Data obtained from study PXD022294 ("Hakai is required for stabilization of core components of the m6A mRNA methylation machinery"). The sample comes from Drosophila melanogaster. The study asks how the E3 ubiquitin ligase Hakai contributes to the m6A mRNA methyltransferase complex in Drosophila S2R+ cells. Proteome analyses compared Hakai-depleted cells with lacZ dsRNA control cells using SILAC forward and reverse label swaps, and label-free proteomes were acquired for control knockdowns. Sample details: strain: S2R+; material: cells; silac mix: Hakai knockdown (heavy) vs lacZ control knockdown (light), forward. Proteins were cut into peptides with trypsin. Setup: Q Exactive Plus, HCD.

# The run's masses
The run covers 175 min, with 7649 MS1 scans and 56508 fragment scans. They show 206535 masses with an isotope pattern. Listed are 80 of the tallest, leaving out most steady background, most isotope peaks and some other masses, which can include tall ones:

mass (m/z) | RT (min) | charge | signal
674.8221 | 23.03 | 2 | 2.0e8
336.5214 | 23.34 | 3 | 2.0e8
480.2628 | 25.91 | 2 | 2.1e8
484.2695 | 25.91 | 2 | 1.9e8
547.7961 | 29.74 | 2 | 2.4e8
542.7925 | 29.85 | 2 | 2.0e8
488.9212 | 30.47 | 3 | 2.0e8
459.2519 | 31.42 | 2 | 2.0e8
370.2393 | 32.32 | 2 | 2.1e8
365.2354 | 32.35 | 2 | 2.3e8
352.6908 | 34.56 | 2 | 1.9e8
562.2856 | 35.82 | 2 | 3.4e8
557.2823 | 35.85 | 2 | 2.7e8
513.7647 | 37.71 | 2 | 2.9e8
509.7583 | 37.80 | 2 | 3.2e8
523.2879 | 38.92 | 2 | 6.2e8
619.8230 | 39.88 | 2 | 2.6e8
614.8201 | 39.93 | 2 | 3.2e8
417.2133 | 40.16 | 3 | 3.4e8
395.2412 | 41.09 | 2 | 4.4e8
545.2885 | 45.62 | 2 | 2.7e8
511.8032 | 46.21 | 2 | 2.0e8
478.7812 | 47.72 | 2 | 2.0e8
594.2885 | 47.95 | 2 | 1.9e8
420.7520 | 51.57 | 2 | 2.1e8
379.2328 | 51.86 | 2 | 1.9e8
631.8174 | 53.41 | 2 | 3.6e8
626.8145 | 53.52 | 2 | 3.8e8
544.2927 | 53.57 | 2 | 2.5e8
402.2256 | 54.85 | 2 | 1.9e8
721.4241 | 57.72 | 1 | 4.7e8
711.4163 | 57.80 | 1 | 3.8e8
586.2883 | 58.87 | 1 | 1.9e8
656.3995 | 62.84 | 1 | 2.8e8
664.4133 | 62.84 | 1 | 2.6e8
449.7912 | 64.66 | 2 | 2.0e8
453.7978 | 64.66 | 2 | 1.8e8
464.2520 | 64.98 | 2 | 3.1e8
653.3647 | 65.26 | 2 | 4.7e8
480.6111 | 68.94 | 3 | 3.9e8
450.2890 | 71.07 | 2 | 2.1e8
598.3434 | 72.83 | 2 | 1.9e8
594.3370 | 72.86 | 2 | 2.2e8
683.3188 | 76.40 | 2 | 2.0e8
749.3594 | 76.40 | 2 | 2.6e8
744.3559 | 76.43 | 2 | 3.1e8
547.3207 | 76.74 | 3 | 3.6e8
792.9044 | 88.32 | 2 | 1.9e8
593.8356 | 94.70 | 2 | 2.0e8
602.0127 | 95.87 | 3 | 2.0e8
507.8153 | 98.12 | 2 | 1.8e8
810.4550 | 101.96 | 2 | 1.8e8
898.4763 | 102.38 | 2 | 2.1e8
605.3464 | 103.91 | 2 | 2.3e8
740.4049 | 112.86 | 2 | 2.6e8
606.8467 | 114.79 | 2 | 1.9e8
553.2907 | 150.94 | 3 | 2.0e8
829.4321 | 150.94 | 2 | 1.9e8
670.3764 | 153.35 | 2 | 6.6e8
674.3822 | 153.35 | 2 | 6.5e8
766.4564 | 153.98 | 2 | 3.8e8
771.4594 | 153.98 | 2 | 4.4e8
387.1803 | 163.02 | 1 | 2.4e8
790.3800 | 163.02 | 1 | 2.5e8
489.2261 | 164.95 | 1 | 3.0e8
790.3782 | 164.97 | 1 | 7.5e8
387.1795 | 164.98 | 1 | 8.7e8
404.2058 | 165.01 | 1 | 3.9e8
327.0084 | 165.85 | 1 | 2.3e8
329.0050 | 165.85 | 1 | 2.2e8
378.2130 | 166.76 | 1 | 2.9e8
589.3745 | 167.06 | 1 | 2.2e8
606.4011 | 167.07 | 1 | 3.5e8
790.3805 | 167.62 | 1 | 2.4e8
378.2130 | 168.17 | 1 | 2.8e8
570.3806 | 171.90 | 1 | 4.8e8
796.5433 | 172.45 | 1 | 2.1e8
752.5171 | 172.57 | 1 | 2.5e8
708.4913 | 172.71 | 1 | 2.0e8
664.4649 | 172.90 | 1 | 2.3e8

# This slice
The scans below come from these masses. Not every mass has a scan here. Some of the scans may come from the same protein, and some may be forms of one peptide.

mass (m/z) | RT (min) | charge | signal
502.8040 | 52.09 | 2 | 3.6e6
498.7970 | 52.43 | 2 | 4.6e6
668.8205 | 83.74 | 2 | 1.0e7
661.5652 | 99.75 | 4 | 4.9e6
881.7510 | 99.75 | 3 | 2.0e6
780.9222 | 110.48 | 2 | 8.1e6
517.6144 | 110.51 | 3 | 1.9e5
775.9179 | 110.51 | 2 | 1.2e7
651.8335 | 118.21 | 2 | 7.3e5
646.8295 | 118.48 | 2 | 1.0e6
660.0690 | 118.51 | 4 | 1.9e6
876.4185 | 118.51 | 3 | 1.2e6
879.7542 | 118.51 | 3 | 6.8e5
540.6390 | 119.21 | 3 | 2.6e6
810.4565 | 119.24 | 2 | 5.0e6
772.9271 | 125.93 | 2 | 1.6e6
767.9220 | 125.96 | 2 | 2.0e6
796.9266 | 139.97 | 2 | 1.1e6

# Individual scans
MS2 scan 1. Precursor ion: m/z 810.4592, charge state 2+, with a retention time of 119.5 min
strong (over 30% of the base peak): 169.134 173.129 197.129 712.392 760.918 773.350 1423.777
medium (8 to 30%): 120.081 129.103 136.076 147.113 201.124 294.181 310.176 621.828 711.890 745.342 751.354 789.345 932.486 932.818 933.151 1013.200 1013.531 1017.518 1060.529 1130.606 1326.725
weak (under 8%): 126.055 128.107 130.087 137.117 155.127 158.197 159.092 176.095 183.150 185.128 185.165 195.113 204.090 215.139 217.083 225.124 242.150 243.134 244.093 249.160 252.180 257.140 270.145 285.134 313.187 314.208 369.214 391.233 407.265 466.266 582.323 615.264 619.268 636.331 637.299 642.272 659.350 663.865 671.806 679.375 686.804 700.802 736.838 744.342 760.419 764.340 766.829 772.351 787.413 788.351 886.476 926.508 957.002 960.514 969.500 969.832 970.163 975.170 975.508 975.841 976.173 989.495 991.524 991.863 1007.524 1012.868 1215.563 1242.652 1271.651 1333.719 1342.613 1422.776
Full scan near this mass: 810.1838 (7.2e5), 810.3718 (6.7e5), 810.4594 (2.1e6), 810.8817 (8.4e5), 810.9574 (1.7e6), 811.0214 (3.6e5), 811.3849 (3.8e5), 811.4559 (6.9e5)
Sequence: VPPPVIMVQNVNFR(+10)
Probability: 90%
From: ATP-binding cassette sub-family F member 2 (Dmel\CG9281, Q9VXR5)
Peaks accounted for: 185.128 [y1], 659.350 [y5], 787.413 [y6], 886.476 [y7], 1017.518 [y8], 1130.606 [y9], 1326.725 [y11], 663.865 [y11^2], 1423.777 [y12], 712.392 [y12^2], 760.918 [y13^2], 197.129 [b2], 294.181 [b3], 391.233 [b4], 169.134 [a2], 195.113 [int(PP)], 407.265 [int(PPVI)], 120.081 [imm(F)]

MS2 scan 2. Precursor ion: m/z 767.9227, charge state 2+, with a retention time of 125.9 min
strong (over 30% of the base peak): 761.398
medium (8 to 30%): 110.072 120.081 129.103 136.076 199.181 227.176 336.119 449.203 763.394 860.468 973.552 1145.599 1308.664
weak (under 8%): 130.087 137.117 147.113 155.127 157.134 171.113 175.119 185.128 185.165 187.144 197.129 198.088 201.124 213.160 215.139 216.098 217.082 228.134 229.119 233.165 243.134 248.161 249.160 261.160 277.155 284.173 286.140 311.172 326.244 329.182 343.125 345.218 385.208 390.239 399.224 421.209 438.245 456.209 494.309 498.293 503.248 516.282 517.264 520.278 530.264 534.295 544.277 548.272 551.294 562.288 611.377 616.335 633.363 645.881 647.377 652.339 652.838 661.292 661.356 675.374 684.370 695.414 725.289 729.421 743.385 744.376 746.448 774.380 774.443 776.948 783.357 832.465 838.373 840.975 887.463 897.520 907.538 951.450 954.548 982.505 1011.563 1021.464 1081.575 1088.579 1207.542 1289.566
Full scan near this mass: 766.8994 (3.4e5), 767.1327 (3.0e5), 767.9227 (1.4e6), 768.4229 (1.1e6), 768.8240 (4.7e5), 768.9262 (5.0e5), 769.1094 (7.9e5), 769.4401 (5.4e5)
Sequence: LLYGDLVPTSGMIR
Probability: 99%
From: ATP-binding cassette sub-family F member 2 (Dmel\CG9281, Q9VXR5)
Peaks accounted for: 175.119 [y1], 761.398 [y7], 860.468 [y8], 973.552 [y9], 1088.579 [y10], 1145.599 [y11], 1308.664 [y12], 227.176 [b2], 390.239 [b3], 562.288 [b5], 675.374 [b6], 774.443 [b7], 743.385 [y7-18], 744.376 [y7-17], 544.277 [b5-18], 199.181 [a2], 534.295 [a5], 647.377 [a6], 746.448 [a7], 185.165 [int(LV-28)], 197.129 [int(VP)], 201.124 [int(DL-28)], 213.160 [int(LV)], 229.119 [int(DL)], 249.160 [int(LY-28)], 277.155 [int(LY)], 286.140 [int(GDL)], 336.119 [int(YGD)], 385.208 [int(GDLV)], 449.203 [int(LYGD)], 136.076 [imm(Y)]

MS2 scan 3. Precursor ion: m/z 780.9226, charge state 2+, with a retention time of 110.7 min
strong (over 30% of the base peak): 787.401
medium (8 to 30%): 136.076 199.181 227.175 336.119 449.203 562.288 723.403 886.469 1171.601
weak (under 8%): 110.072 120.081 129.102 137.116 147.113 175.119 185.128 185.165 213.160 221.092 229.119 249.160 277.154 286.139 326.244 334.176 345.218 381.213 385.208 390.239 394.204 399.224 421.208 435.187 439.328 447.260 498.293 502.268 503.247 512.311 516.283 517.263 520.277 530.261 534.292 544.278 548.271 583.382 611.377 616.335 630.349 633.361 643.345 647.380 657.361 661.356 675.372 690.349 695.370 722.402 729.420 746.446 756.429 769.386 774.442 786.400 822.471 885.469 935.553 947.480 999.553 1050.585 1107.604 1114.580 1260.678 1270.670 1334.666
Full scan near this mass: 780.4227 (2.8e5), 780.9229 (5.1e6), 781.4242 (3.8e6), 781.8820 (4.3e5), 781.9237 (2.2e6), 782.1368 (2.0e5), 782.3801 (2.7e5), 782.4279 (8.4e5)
Against scan 2, the neutral mass is about 26.00 Da heavier. The peaks in common include that scan's b2, b3, b5, b6 and b7. Shifted by that mass: scan 2's y7 to 787.401, y8 to 886.469, y9 to 999.553, y10 to 1114.580, y11 to 1171.601.
Sequence: LLYGDLVPTSGM(ox)IR(+10)
Probability: 99%
From: ATP-binding cassette sub-family F member 2 (Dmel\CG9281, Q9VXR5)
Peaks accounted for: 185.128 [y1], 502.268 [y4], 690.349 [y6], 787.401 [y7], 394.204 [y7^2], 886.469 [y8], 999.553 [y9], 1114.580 [y10], 1171.601 [y11], 1334.666 [y12], 227.175 [b2], 390.239 [b3], 447.260 [b4], 562.288 [b5], 675.372 [b6], 774.442 [b7], 723.403 [y7-64], 769.386 [y7-18], 822.471 [y8-64], 935.553 [y9-64], 1050.585 [y10-64], 1107.604 [y11-64], 1270.670 [y12-64], 544.278 [b5-18], 657.361 [b6-18], 756.429 [b7-18], 199.181 [a2], 534.292 [a5], 647.380 [a6], 746.446 [a7], 185.165 [int(LV-28)], 213.160 [int(LV)], 221.092 [int(YG)], 229.119 [int(DL)], 249.160 [int(LY-28)], 277.154 [int(LY)], 286.139 [int(GDL)], 334.176 [int(LYG)], 336.119 [int(YGD)], 385.208 [int(GDLV)], 449.203 [int(LYGD)], 136.076 [imm(Y)]

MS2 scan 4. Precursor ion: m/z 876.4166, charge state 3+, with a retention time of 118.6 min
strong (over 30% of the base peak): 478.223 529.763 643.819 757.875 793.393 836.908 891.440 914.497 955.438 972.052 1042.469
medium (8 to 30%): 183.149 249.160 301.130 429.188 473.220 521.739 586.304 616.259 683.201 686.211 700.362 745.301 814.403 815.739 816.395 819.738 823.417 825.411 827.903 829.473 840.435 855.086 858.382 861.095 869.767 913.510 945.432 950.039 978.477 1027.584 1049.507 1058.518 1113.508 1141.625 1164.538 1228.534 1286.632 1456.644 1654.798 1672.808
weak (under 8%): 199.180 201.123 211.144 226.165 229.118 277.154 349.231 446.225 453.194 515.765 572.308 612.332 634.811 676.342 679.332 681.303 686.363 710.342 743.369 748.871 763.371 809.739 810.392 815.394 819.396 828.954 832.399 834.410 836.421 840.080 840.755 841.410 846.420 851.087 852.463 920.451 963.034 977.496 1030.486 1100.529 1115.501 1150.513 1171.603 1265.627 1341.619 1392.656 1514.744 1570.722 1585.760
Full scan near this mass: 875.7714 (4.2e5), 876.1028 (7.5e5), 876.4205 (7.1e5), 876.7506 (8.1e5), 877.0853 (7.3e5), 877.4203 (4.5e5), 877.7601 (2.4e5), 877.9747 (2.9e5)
Sequence: YHQHLHELLDLDASPLEYMM(ox)R
Probability: 50%
Alternative assignments: YHQHLHELLDLDASPLEYM(ox)MR (50%)
These differ only in where the modification sits.
From: ATP-binding cassette sub-family F member 2 (Dmel\CG9281, Q9VXR5)
Peaks accounted for, assuming the first: 453.194 [y3], 616.259 [y4], 745.301 [y5], 858.382 [y6], 955.438 [y7], 478.223 [y7^2], 1042.469 [y8], 521.739 [y8^2], 1113.508 [y9], 1228.534 [y10], 1341.619 [y11], 1456.644 [y12], 301.130 [b2], 429.188 [b3], 679.332 [b5], 816.395 [b6], 945.432 [b7], 473.220 [b7^2], 1058.518 [b8], 529.763 [b8^2], 1171.603 [b9], 586.304 [b9^2], 1286.632 [b10], 643.819 [b10^2], 700.362 [b11^2], 1514.744 [b12], 757.875 [b12^2], 793.393 [b13^2], 1672.808 [b14], 836.908 [b14^2], 681.303 [y5-64], 891.440 [y7-64], 446.225 [y7-64^2], 978.477 [y8-64], 1049.507 [y9-64], 1164.538 [y10-64], 1392.656 [y12-64], 634.811 [b10-18^2], 748.871 [b12-18^2], 1654.798 [b14-18], 827.903 [b14-18^2], 855.086 [prec-64^3], 183.149 [int(PL-28)], 201.123 [int(LD-28)], 211.144 [int(PL)], 229.118 [int(LD)]

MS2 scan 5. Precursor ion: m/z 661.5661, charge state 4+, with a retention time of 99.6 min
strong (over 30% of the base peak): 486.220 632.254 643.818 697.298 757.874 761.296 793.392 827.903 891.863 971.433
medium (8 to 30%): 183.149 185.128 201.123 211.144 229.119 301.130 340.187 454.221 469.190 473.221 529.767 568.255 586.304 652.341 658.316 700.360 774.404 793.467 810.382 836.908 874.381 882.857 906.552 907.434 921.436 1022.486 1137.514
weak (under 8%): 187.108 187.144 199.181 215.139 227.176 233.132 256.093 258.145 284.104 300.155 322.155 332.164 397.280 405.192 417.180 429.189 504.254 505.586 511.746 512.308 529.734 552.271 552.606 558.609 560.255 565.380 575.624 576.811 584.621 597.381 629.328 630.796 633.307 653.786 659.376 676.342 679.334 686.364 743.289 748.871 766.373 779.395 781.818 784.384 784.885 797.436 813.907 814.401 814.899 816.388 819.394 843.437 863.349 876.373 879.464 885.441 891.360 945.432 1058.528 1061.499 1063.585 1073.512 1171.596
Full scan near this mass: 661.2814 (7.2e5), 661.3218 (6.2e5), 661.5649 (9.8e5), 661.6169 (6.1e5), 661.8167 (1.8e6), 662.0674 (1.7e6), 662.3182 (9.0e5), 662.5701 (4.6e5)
Sequence: YHQHLHELLDLDASPLEYM(ox)M(ox)R
Probability: 99%
From: ATP-binding cassette sub-family F member 2 (Dmel\CG9281, Q9VXR5)
Peaks accounted for: 322.155 [y2], 469.190 [y3], 632.254 [y4], 761.296 [y5], 874.381 [y6], 971.433 [y7], 486.220 [y7^2], 529.734 [y8^2], 301.130 [b2], 429.189 [b3], 679.334 [b5], 816.388 [b6], 945.432 [b7], 473.221 [b7^2], 529.767 [b8^2], 1171.596 [b9], 586.304 [b9^2], 643.818 [b10^2], 700.360 [b11^2], 757.874 [b12^2], 505.586 [b12^3], 793.392 [b13^2], 836.908 [b14^2], 885.441 [b15^2], 405.192 [y3-64], 568.255 [y4-64], 697.298 [y5-64], 743.289 [y5-18], 810.382 [y6-64], 907.434 [y7-64], 454.221 [y7-64^2], 748.871 [b12-18^2], 784.384 [b13-18^2], 784.885 [b13-17^2], 827.903 [b14-18^2], 183.149 [int(PL-28)], 199.181 [int(LL-28)], 201.123 [int(LD-28)], 211.144 [int(PL)], 227.176 [int(LL)], 229.119 [int(LD)], 300.155 [int(LDA)], 340.187 [int(PLE)]

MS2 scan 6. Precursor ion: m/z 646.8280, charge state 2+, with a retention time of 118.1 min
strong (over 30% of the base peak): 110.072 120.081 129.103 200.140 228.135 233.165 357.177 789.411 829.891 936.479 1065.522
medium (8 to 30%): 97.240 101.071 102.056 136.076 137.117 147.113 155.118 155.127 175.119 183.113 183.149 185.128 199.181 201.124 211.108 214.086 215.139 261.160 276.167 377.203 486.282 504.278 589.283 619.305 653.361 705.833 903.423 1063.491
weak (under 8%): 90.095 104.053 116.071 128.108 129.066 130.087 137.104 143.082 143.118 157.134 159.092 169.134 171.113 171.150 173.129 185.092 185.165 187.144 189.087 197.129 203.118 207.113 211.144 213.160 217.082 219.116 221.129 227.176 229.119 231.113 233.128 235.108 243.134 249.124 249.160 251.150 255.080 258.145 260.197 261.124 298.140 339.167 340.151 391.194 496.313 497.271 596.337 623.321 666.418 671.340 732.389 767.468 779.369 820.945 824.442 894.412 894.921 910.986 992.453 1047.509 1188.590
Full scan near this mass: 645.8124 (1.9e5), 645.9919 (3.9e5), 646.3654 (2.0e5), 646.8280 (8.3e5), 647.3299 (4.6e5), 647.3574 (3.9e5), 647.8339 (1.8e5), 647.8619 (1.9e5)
Sequence: NLEFGIDLDTR
Probability: 99%
From: ATP-binding cassette sub-family F member 2 (Dmel\CG9281, Q9VXR5)
Peaks accounted for: 175.119 [y1], 276.167 [y2], 391.194 [y3], 504.278 [y4], 619.305 [y5], 732.389 [y6], 789.411 [y7], 936.479 [y8], 1065.522 [y9], 228.135 [b2], 357.177 [b3], 1047.509 [y9-18], 211.108 [b2-17], 339.167 [b3-18], 340.151 [b3-17], 200.140 [a2], 143.118 [int(GI-28)], 171.113 [int(GI)], 189.087 [int(DT-28)], 201.124 [int(ID-28)], 215.139 [int(LE-28)], 217.082 [int(DT)], 229.119 [int(ID)], 243.134 [int(LE)], 102.056 [imm(E)], 120.081 [imm(F)]

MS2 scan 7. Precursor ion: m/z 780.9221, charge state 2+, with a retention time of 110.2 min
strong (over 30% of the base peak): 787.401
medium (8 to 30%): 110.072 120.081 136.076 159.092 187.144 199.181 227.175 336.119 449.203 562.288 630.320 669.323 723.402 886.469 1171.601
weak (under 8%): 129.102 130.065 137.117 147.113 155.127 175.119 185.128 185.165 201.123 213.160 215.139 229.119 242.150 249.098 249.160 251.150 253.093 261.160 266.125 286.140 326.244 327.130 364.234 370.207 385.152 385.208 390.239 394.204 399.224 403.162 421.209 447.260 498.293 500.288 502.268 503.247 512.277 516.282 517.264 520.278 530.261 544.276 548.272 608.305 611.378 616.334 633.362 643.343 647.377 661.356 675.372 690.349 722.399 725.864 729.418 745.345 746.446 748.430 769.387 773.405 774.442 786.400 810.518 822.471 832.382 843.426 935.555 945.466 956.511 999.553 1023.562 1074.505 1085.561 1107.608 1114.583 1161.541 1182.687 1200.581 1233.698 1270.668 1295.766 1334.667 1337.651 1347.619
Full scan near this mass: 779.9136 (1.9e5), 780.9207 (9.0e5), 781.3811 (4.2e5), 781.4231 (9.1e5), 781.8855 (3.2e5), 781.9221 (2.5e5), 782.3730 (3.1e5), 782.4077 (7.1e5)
Same precursor as scan 3 and at about the same time. Shared peaks include that scan's y6, y7, y7^2, y8, y9, y10, y11 and y12.
Sequence: LLYGDLVPTSGM(ox)IR(+10)
Probability: 99%
From: ATP-binding cassette sub-family F member 2 (Dmel\CG9281, Q9VXR5)
Peaks accounted for: 185.128 [y1], 502.268 [y4], 690.349 [y6], 787.401 [y7], 394.204 [y7^2], 886.469 [y8], 999.553 [y9], 1114.583 [y10], 1171.601 [y11], 1334.667 [y12], 227.175 [b2], 390.239 [b3], 447.260 [b4], 562.288 [b5], 675.372 [b6], 774.442 [b7], 723.402 [y7-64], 769.387 [y7-18], 822.471 [y8-64], 935.555 [y9-64], 1107.608 [y11-64], 1270.668 [y12-64], 544.276 [b5-18], 199.181 [a2], 647.377 [a6], 746.446 [a7], 185.165 [int(LV-28)], 201.123 [int(DL-28)], 213.160 [int(LV)], 229.119 [int(DL)], 286.140 [int(GDL)], 336.119 [int(YGD)], 385.208 [int(GDLV)], 449.203 [int(LYGD)], 136.076 [imm(Y)]

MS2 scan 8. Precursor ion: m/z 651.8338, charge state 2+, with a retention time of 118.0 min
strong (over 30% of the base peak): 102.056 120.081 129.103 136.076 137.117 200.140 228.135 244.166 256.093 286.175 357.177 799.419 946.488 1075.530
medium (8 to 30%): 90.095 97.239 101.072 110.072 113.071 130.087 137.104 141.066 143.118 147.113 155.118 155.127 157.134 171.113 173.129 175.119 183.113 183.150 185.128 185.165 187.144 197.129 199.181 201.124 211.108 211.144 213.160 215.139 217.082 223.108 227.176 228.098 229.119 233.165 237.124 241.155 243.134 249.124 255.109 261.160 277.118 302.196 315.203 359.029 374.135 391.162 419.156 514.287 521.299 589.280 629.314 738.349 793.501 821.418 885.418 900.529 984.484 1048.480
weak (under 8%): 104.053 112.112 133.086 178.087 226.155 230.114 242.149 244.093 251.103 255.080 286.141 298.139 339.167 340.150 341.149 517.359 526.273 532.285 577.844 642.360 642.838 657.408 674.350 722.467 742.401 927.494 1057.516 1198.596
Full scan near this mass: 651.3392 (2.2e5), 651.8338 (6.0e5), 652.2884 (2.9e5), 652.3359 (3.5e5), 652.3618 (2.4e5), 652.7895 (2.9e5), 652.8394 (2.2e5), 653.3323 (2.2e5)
Relative to scan 6, the neutral mass is about 10.01 Da heavier. Shared peaks include scan 6's b2 and b3. Shifted by that mass: that scan's y1 to 185.128, y2 to 286.175, y4 to 514.287, y5 to 629.314, y6 to 742.401.
Sequence: NLEFGIDLDTR(+10)
Probability: 99%
From: ATP-binding cassette sub-family F member 2 (Dmel\CG9281, Q9VXR5)
Peaks accounted for: 185.128 [y1], 286.175 [y2], 514.287 [y4], 629.314 [y5], 742.401 [y6], 799.419 [y7], 946.488 [y8], 1075.530 [y9], 228.135 [b2], 357.177 [b3], 674.350 [b6], 1057.516 [y9-18], 211.108 [b2-17], 339.167 [b3-18], 340.150 [b3-17], 200.140 [a2], 286.141 [int(GID)], 102.056 [imm(E)], 120.081 [imm(F)]

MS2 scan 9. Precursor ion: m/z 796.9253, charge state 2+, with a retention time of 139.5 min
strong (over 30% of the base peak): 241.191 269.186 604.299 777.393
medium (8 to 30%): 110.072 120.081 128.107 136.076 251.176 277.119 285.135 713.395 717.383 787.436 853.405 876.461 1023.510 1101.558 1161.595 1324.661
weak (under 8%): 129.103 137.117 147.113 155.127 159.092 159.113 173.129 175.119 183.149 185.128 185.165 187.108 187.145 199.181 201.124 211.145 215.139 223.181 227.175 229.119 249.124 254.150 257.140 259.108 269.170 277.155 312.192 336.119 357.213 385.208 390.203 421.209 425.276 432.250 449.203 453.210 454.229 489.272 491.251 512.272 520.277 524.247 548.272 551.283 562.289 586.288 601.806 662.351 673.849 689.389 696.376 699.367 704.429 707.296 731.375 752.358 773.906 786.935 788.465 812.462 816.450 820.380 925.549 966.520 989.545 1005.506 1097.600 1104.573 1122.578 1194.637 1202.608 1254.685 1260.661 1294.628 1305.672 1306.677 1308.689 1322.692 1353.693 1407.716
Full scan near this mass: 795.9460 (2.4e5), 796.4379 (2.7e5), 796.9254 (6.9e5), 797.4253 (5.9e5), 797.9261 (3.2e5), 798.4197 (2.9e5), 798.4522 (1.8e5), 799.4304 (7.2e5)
Sequence: (ac)-LLYGDLVPTSGM(ox)IR
Probability: 85%
Alternative assignments: something else (15%)
From: ATP-binding cassette sub-family F member 2 (Dmel\CG9281, Q9VXR5)
Peaks accounted for: 175.119 [y1], 777.393 [y7], 876.461 [y8], 989.545 [y9], 1104.573 [y10], 1161.595 [y11], 1324.661 [y12], 269.186 [b2], 432.250 [b3], 489.272 [b4], 604.299 [b5], 717.383 [b6], 816.450 [b7], 713.395 [y7-64], 812.462 [y8-64], 925.549 [y9-64], 1097.600 [y11-64], 1260.661 [y12-64], 251.176 [b2-18], 586.288 [b5-18], 699.367 [b6-18], 128.107 [a1], 241.191 [a2], 689.389 [a6], 201.124 [int(DL-28)], 229.119 [int(DL)], 277.155 [int(LY)], 336.119 [int(YGD)], 385.208 [int(GDLV)], 449.203 [int(LYGD)], 136.076 [imm(Y)]

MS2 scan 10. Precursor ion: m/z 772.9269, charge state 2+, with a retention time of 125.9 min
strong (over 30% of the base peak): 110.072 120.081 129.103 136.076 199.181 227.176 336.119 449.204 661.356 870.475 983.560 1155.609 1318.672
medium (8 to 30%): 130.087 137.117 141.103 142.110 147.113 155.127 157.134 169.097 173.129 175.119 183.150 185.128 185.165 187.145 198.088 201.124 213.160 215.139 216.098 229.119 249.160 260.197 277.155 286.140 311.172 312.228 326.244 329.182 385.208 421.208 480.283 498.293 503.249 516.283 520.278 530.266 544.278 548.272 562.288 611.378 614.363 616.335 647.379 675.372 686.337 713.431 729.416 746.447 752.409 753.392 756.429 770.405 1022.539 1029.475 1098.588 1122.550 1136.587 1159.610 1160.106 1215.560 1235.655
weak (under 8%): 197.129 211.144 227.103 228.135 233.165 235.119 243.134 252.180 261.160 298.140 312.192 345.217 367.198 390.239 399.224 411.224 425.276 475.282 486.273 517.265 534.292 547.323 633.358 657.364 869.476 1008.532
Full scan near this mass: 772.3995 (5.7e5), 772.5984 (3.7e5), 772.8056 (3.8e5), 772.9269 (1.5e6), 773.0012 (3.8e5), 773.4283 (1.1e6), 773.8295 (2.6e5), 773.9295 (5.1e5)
Relative to scan 2, this peptide measures about 10.01 Da heavier. Shared peaks include scan 2's b2, b3, b5 and b6. Shifted by that mass: that scan's y1 to 185.128, y8 to 870.475, y9 to 983.560, y10 to 1098.588, y11 to 1155.609.
Sequence: LLYGDLVPTSGMIR(+10)
Probability: 99%
From: ATP-binding cassette sub-family F member 2 (Dmel\CG9281, Q9VXR5)
Peaks accounted for: 185.128 [y1], 486.273 [y4], 870.475 [y8], 983.560 [y9], 1098.588 [y10], 1155.609 [y11], 1318.672 [y12], 227.176 [b2], 390.239 [b3], 562.288 [b5], 675.372 [b6], 753.392 [y7-18], 544.278 [b5-18], 657.364 [b6-18], 756.429 [b7-18], 199.181 [a2], 534.292 [a5], 647.379 [a6], 286.140 [int(GDL)], 336.119 [int(YGD)], 385.208 [int(GDLV)], 449.204 [int(LYGD)], 136.076 [imm(Y)]

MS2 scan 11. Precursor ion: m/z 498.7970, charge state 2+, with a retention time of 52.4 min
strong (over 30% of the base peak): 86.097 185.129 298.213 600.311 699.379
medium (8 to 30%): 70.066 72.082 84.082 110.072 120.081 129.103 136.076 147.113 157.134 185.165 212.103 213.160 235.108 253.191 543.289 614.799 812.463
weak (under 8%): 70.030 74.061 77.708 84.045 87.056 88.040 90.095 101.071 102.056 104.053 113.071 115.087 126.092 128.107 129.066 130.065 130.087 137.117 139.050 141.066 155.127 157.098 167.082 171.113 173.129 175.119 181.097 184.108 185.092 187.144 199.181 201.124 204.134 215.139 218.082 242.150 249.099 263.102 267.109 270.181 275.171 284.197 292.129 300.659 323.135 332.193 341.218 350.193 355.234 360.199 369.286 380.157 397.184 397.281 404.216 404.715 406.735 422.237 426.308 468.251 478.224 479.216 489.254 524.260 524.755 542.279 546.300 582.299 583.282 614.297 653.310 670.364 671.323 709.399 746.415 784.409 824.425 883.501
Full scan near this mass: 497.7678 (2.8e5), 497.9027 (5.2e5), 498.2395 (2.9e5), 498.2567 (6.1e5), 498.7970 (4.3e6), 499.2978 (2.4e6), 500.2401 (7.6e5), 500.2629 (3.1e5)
Sequence: LALVGPNGAGK
Probability: 99%
From: ATP-binding cassette sub-family F member 2 (Dmel\CG9281, Q9VXR5)
Peaks accounted for: 147.113 [y1], 204.134 [y2], 275.171 [y3], 332.193 [y4], 543.289 [y6], 600.311 [y7], 300.659 [y7^2], 699.379 [y8], 350.193 [y8^2], 812.463 [y9], 406.735 [y9^2], 883.501 [y10], 185.129 [b2], 298.213 [b3], 397.281 [b4], 129.103 [y1-18], 130.087 [y1-17], 583.282 [y7-17], 157.134 [a2], 369.286 [a4], 101.071 [int(GA-28)], 129.066 [int(GA)], 157.098 [int(VG)], 184.108 [int(PN-28)], 185.165 [int(LV-28)], 212.103 [int(PN)], 213.160 [int(LV)], 270.181 [int(LVG)], 284.197 [int(ALV)], 341.218 [int(ALVG)], 397.184 [int(PNGAG)], 70.066 [imm(P)], 72.082 [imm(V)], 84.082 [imm(K-17)], 86.097 [imm(L/I)], 87.056 [imm(N)]

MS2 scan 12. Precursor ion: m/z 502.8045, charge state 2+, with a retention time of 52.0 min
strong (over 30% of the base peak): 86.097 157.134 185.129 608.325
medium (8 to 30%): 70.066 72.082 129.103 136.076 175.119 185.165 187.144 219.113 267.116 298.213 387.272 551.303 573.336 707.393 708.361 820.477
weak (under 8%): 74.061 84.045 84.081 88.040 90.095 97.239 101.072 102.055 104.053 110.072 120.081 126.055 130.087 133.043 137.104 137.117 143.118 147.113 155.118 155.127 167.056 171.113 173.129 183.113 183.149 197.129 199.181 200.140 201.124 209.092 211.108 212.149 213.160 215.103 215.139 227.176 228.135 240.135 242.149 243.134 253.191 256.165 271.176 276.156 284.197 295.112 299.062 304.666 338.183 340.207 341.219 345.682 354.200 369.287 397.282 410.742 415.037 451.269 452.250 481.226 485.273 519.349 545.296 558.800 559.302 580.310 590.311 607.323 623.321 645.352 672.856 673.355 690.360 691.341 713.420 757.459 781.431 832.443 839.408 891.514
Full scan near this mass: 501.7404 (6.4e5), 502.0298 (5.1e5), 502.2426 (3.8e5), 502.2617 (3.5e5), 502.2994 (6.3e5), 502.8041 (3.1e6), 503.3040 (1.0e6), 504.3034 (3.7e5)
Relative to scan 11, the neutral mass is about 8.01 Da heavier. The peaks in common include that scan's b2, b3 and b4. Moved by the same mass: that scan's y1 to 155.127, y2 to 212.149, y4 to 340.207, y6 to 551.303, y7 to 608.325.
Sequence: LALVGPNGAGK(+8)
Probability: 99%
From: ATP-binding cassette sub-family F member 2 (Dmel\CG9281, Q9VXR5)
Peaks accounted for: 155.127 [y1], 212.149 [y2], 340.207 [y4], 551.303 [y6], 276.156 [y6^2], 608.325 [y7], 304.666 [y7^2], 707.393 [y8], 354.200 [y8^2], 820.477 [y9], 410.742 [y9^2], 891.514 [y10], 185.129 [b2], 298.213 [b3], 397.282 [b4], 137.117 [y1-18], 219.113 [y5-17^2], 690.360 [y8-17], 157.134 [a2], 369.287 [a4], 185.165 [int(LV-28)], 213.160 [int(LV)], 284.197 [int(ALV)], 341.219 [int(ALVG)], 70.066 [imm(P)], 72.082 [imm(V)], 86.097 [imm(L/I)]

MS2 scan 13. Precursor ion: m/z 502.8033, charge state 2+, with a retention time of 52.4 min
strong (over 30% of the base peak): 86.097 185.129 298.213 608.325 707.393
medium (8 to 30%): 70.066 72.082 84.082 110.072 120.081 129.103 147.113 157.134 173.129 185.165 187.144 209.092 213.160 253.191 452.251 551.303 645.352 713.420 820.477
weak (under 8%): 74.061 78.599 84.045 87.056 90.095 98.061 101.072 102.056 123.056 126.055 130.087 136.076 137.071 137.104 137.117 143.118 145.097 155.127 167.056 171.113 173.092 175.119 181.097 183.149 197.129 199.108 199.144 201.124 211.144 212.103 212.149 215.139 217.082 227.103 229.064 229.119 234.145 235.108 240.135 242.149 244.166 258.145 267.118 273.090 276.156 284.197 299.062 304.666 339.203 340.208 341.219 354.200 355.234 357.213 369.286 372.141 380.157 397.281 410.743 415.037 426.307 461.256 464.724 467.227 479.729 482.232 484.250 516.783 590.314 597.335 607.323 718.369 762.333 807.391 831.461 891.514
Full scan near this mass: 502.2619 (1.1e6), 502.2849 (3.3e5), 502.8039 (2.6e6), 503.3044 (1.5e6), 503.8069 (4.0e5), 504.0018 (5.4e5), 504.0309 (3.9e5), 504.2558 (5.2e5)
Same precursor as scan 12 and at about the same time. Shared peaks include that scan's y6^2, y7, y7^2, y8, y8^2, y9, y9^2 and y10.
Sequence: LALVGPNGAGK(+8)
Probability: 99%
From: ATP-binding cassette sub-family F member 2 (Dmel\CG9281, Q9VXR5)
Peaks accounted for: 155.127 [y1], 212.149 [y2], 340.208 [y4], 551.303 [y6], 276.156 [y6^2], 608.325 [y7], 304.666 [y7^2], 707.393 [y8], 354.200 [y8^2], 820.477 [y9], 410.743 [y9^2], 891.514 [y10], 185.129 [b2], 298.213 [b3], 397.281 [b4], 137.117 [y1-18], 157.134 [a2], 369.286 [a4], 185.165 [int(LV-28)], 212.103 [int(PN)], 213.160 [int(LV)], 284.197 [int(ALV)], 341.219 [int(ALVG)], 70.066 [imm(P)], 72.082 [imm(V)], 86.097 [imm(L/I)], 87.056 [imm(N)]

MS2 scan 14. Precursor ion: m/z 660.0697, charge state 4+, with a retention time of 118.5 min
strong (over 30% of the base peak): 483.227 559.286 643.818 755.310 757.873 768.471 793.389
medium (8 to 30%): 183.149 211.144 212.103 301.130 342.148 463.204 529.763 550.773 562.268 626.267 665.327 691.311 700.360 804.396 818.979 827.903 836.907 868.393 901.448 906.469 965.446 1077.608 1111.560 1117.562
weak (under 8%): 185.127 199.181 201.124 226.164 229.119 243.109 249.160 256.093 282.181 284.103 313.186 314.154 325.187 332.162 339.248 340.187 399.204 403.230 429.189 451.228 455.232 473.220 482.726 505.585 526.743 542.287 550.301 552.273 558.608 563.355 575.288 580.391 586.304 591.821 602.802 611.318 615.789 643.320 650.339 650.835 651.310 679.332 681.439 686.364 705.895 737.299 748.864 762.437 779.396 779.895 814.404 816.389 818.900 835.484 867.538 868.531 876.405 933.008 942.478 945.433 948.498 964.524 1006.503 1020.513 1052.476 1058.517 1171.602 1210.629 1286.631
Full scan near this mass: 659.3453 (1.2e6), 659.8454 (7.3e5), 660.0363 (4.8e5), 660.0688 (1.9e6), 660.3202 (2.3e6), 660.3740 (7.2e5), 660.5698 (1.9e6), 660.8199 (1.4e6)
Compared with scan 5, this peptide measures about 5.99 Da lighter. The peaks in common include that scan's b9, b9^2, b10^2, b11^2, b12^2, b12^3, b13^2 and b14^2. Shifted by that mass: scan 5's y3 to 463.204, y4 to 626.267, y5 to 755.310, y6 to 868.393, y7 to 965.446.
Sequence: YHQHLHELLDLDASPLEYMM(ox)R(+10)
Probability: 85%
Alternative assignments: YHQHLHELLDLDASPLEYM(ox)MR(+10) (10%)
These differ only in where the modification sits.
From: ATP-binding cassette sub-family F member 2 (Dmel\CG9281, Q9VXR5)
Peaks accounted for, assuming the first: 185.127 [y1], 332.162 [y2], 463.204 [y3], 626.267 [y4], 755.310 [y5], 868.393 [y6], 965.446 [y7], 483.227 [y7^2], 1052.476 [y8], 526.743 [y8^2], 301.130 [b2], 429.189 [b3], 679.332 [b5], 816.389 [b6], 945.433 [b7], 473.220 [b7^2], 1058.517 [b8], 529.763 [b8^2], 1171.602 [b9], 586.304 [b9^2], 1286.631 [b10], 643.818 [b10^2], 700.360 [b11^2], 757.873 [b12^2], 505.585 [b12^3], 793.389 [b13^2], 836.907 [b14^2], 1006.503 [b17^2], 314.154 [y2-18], 399.204 [y3-64], 562.268 [y4-64], 691.311 [y5-64], 737.299 [y5-18], 804.396 [y6-64], 901.448 [y7-64], 451.228 [y7-64^2], 748.864 [b12-18^2], 827.903 [b14-18^2], 183.149 [int(PL-28)], 201.124 [int(LD-28)], 211.144 [int(PL)], 229.119 [int(LD)], 340.187 [int(PLE)]

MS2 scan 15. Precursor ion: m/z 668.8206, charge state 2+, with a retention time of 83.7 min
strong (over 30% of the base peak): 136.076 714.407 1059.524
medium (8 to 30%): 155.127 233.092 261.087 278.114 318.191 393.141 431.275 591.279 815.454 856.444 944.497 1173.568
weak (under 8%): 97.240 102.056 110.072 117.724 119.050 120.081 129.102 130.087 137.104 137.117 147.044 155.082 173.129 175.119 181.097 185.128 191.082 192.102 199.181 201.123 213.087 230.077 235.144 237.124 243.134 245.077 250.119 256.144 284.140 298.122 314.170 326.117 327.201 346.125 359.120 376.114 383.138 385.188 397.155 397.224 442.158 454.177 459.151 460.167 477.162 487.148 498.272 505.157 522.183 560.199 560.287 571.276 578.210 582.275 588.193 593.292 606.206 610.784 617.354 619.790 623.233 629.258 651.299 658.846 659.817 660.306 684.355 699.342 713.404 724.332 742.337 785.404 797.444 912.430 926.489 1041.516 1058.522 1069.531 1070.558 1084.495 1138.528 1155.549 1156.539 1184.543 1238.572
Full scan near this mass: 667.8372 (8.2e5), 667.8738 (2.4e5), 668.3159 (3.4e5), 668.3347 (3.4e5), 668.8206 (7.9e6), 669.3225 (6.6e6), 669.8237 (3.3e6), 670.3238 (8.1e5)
Sequence: YNDETPWIYK(+8)
Probability: 99%
From: ATP-binding cassette sub-family F member 2 (Dmel\CG9281, Q9VXR5)
Peaks accounted for: 155.127 [y1], 318.191 [y2], 431.275 [y3], 617.354 [y4], 714.407 [y5], 815.454 [y6], 944.497 [y7], 1059.524 [y8], 1173.568 [y9], 278.114 [b2], 393.141 [b3], 522.183 [b4], 623.233 [b5], 137.117 [y1-18], 797.444 [y6-18], 926.489 [y7-18], 1041.516 [y8-18], 1155.549 [y9-18], 1156.539 [y9-17], 261.087 [b2-17], 376.114 [b3-17], 505.157 [b4-17], 606.206 [b5-17], 250.119 [a2], 659.817 [prec-18^2], 660.306 [prec-17^2], 230.077 [int(ND)], 245.077 [int(DE)], 256.144 [int(PW-28)], 284.140 [int(PW)], 346.125 [int(DET)], 359.120 [int(NDE)], 385.188 [int(TPW)], 397.224 [int(PWI)], 460.167 [int(NDET)], 498.272 [int(TPWI)], 560.287 [int(PWIY)], 102.056 [imm(E)], 136.076 [imm(Y)]

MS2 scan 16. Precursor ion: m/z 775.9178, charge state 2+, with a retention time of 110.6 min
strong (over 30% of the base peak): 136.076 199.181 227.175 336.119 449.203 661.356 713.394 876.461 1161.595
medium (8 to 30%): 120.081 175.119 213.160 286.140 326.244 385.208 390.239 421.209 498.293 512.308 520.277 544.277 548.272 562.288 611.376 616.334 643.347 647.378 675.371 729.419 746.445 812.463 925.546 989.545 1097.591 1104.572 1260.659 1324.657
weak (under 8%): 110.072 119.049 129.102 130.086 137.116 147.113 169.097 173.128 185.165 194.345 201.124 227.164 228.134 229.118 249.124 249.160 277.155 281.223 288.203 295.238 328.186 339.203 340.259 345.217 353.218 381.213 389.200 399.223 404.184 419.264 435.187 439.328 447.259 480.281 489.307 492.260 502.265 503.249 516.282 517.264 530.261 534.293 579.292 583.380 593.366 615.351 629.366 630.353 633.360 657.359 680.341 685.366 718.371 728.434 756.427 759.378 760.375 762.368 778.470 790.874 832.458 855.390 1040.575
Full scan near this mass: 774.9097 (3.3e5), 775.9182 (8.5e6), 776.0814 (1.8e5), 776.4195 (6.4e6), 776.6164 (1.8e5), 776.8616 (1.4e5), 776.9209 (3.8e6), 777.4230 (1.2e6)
Relative to scan 7, the neutral mass is about 10.01 Da lighter. The peaks in common include that scan's b2, b3, b4, b5 and b6. Shifted by that mass, divided by the ion's charge: scan 7's y1 to 175.119, y4 to 492.260, y6 to 680.341, y7^2 to 389.200, y8 to 876.461.
Sequence: LLYGDLVPTSGM(ox)IR
Probability: 99%
From: ATP-binding cassette sub-family F member 2 (Dmel\CG9281, Q9VXR5)
Peaks accounted for: 175.119 [y1], 288.203 [y2], 492.260 [y4], 579.292 [y5], 680.341 [y6], 389.200 [y7^2], 876.461 [y8], 989.545 [y9], 1104.572 [y10], 1161.595 [y11], 1324.657 [y12], 227.175 [b2], 390.239 [b3], 447.259 [b4], 562.288 [b5], 675.371 [b6], 713.394 [y7-64], 759.378 [y7-18], 812.463 [y8-64], 925.546 [y9-64], 1040.575 [y10-64], 1097.591 [y11-64], 1260.659 [y12-64], 544.277 [b5-18], 657.359 [b6-18], 756.427 [b7-18], 199.181 [a2], 419.264 [a4], 534.293 [a5], 647.378 [a6], 286.140 [int(GDL)], 328.186 [int(DLV)], 336.119 [int(YGD)], 385.208 [int(GDLV)], 449.203 [int(LYGD)], 136.076 [imm(Y)]

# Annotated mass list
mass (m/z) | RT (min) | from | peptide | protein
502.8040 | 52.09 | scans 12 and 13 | LALVGPNGAGK(+8) | ATP-binding cassette sub-family F member 2 (Q9VXR5)
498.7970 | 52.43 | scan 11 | LALVGPNGAGK | ATP-binding cassette sub-family F member 2 (Q9VXR5)
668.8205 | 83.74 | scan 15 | YNDETPWIYK(+8) | ATP-binding cassette sub-family F member 2 (Q9VXR5)
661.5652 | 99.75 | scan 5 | YHQHLHELLDLDASPLEYM(ox)M(ox)R | ATP-binding cassette sub-family F member 2 (Q9VXR5)
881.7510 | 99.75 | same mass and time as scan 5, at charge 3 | YHQHLHELLDLDASPLEYM(ox)M(ox)R | ATP-binding cassette sub-family F member 2 (Q9VXR5)
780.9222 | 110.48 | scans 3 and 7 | LLYGDLVPTSGM(ox)IR(+10) | ATP-binding cassette sub-family F member 2 (Q9VXR5)
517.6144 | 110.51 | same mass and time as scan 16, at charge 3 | LLYGDLVPTSGM(ox)IR | ATP-binding cassette sub-family F member 2 (Q9VXR5)
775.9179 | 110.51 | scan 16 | LLYGDLVPTSGM(ox)IR | ATP-binding cassette sub-family F member 2 (Q9VXR5)
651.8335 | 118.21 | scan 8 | NLEFGIDLDTR(+10) | ATP-binding cassette sub-family F member 2 (Q9VXR5)
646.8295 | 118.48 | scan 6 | NLEFGIDLDTR | ATP-binding cassette sub-family F member 2 (Q9VXR5)
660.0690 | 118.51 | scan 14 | YHQHLHELLDLDASPLEYMM(ox)R(+10) (site uncertain) | ATP-binding cassette sub-family F member 2 (Q9VXR5)
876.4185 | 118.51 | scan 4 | YHQHLHELLDLDASPLEYMM(ox)R (site uncertain) | ATP-binding cassette sub-family F member 2 (Q9VXR5)
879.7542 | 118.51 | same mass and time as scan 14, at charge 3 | YHQHLHELLDLDASPLEYMM(ox)R(+10) (site uncertain) | ATP-binding cassette sub-family F member 2 (Q9VXR5)
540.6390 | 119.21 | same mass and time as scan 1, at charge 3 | VPPPVIMVQNVNFR(+10) | ATP-binding cassette sub-family F member 2 (Q9VXR5)
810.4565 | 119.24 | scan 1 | VPPPVIMVQNVNFR(+10) | ATP-binding cassette sub-family F member 2 (Q9VXR5)
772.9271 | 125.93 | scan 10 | LLYGDLVPTSGMIR(+10) | ATP-binding cassette sub-family F member 2 (Q9VXR5)
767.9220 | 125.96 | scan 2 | LLYGDLVPTSGMIR | ATP-binding cassette sub-family F member 2 (Q9VXR5)
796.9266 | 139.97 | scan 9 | (ac)-LLYGDLVPTSGM(ox)IR | ATP-binding cassette sub-family F member 2 (Q9VXR5)

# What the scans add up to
- Scans 1, 2, 3, 4, 5, 6, 7, 8, 9, 10, 11, 12, 13, 14, 15 and 16: 6 peptides of ATP-binding cassette sub-family F member 2 (Dmel\CG9281, Q9VXR5). These scans cover residues 381-426, 432-445 and 455-475 of its 611 residues.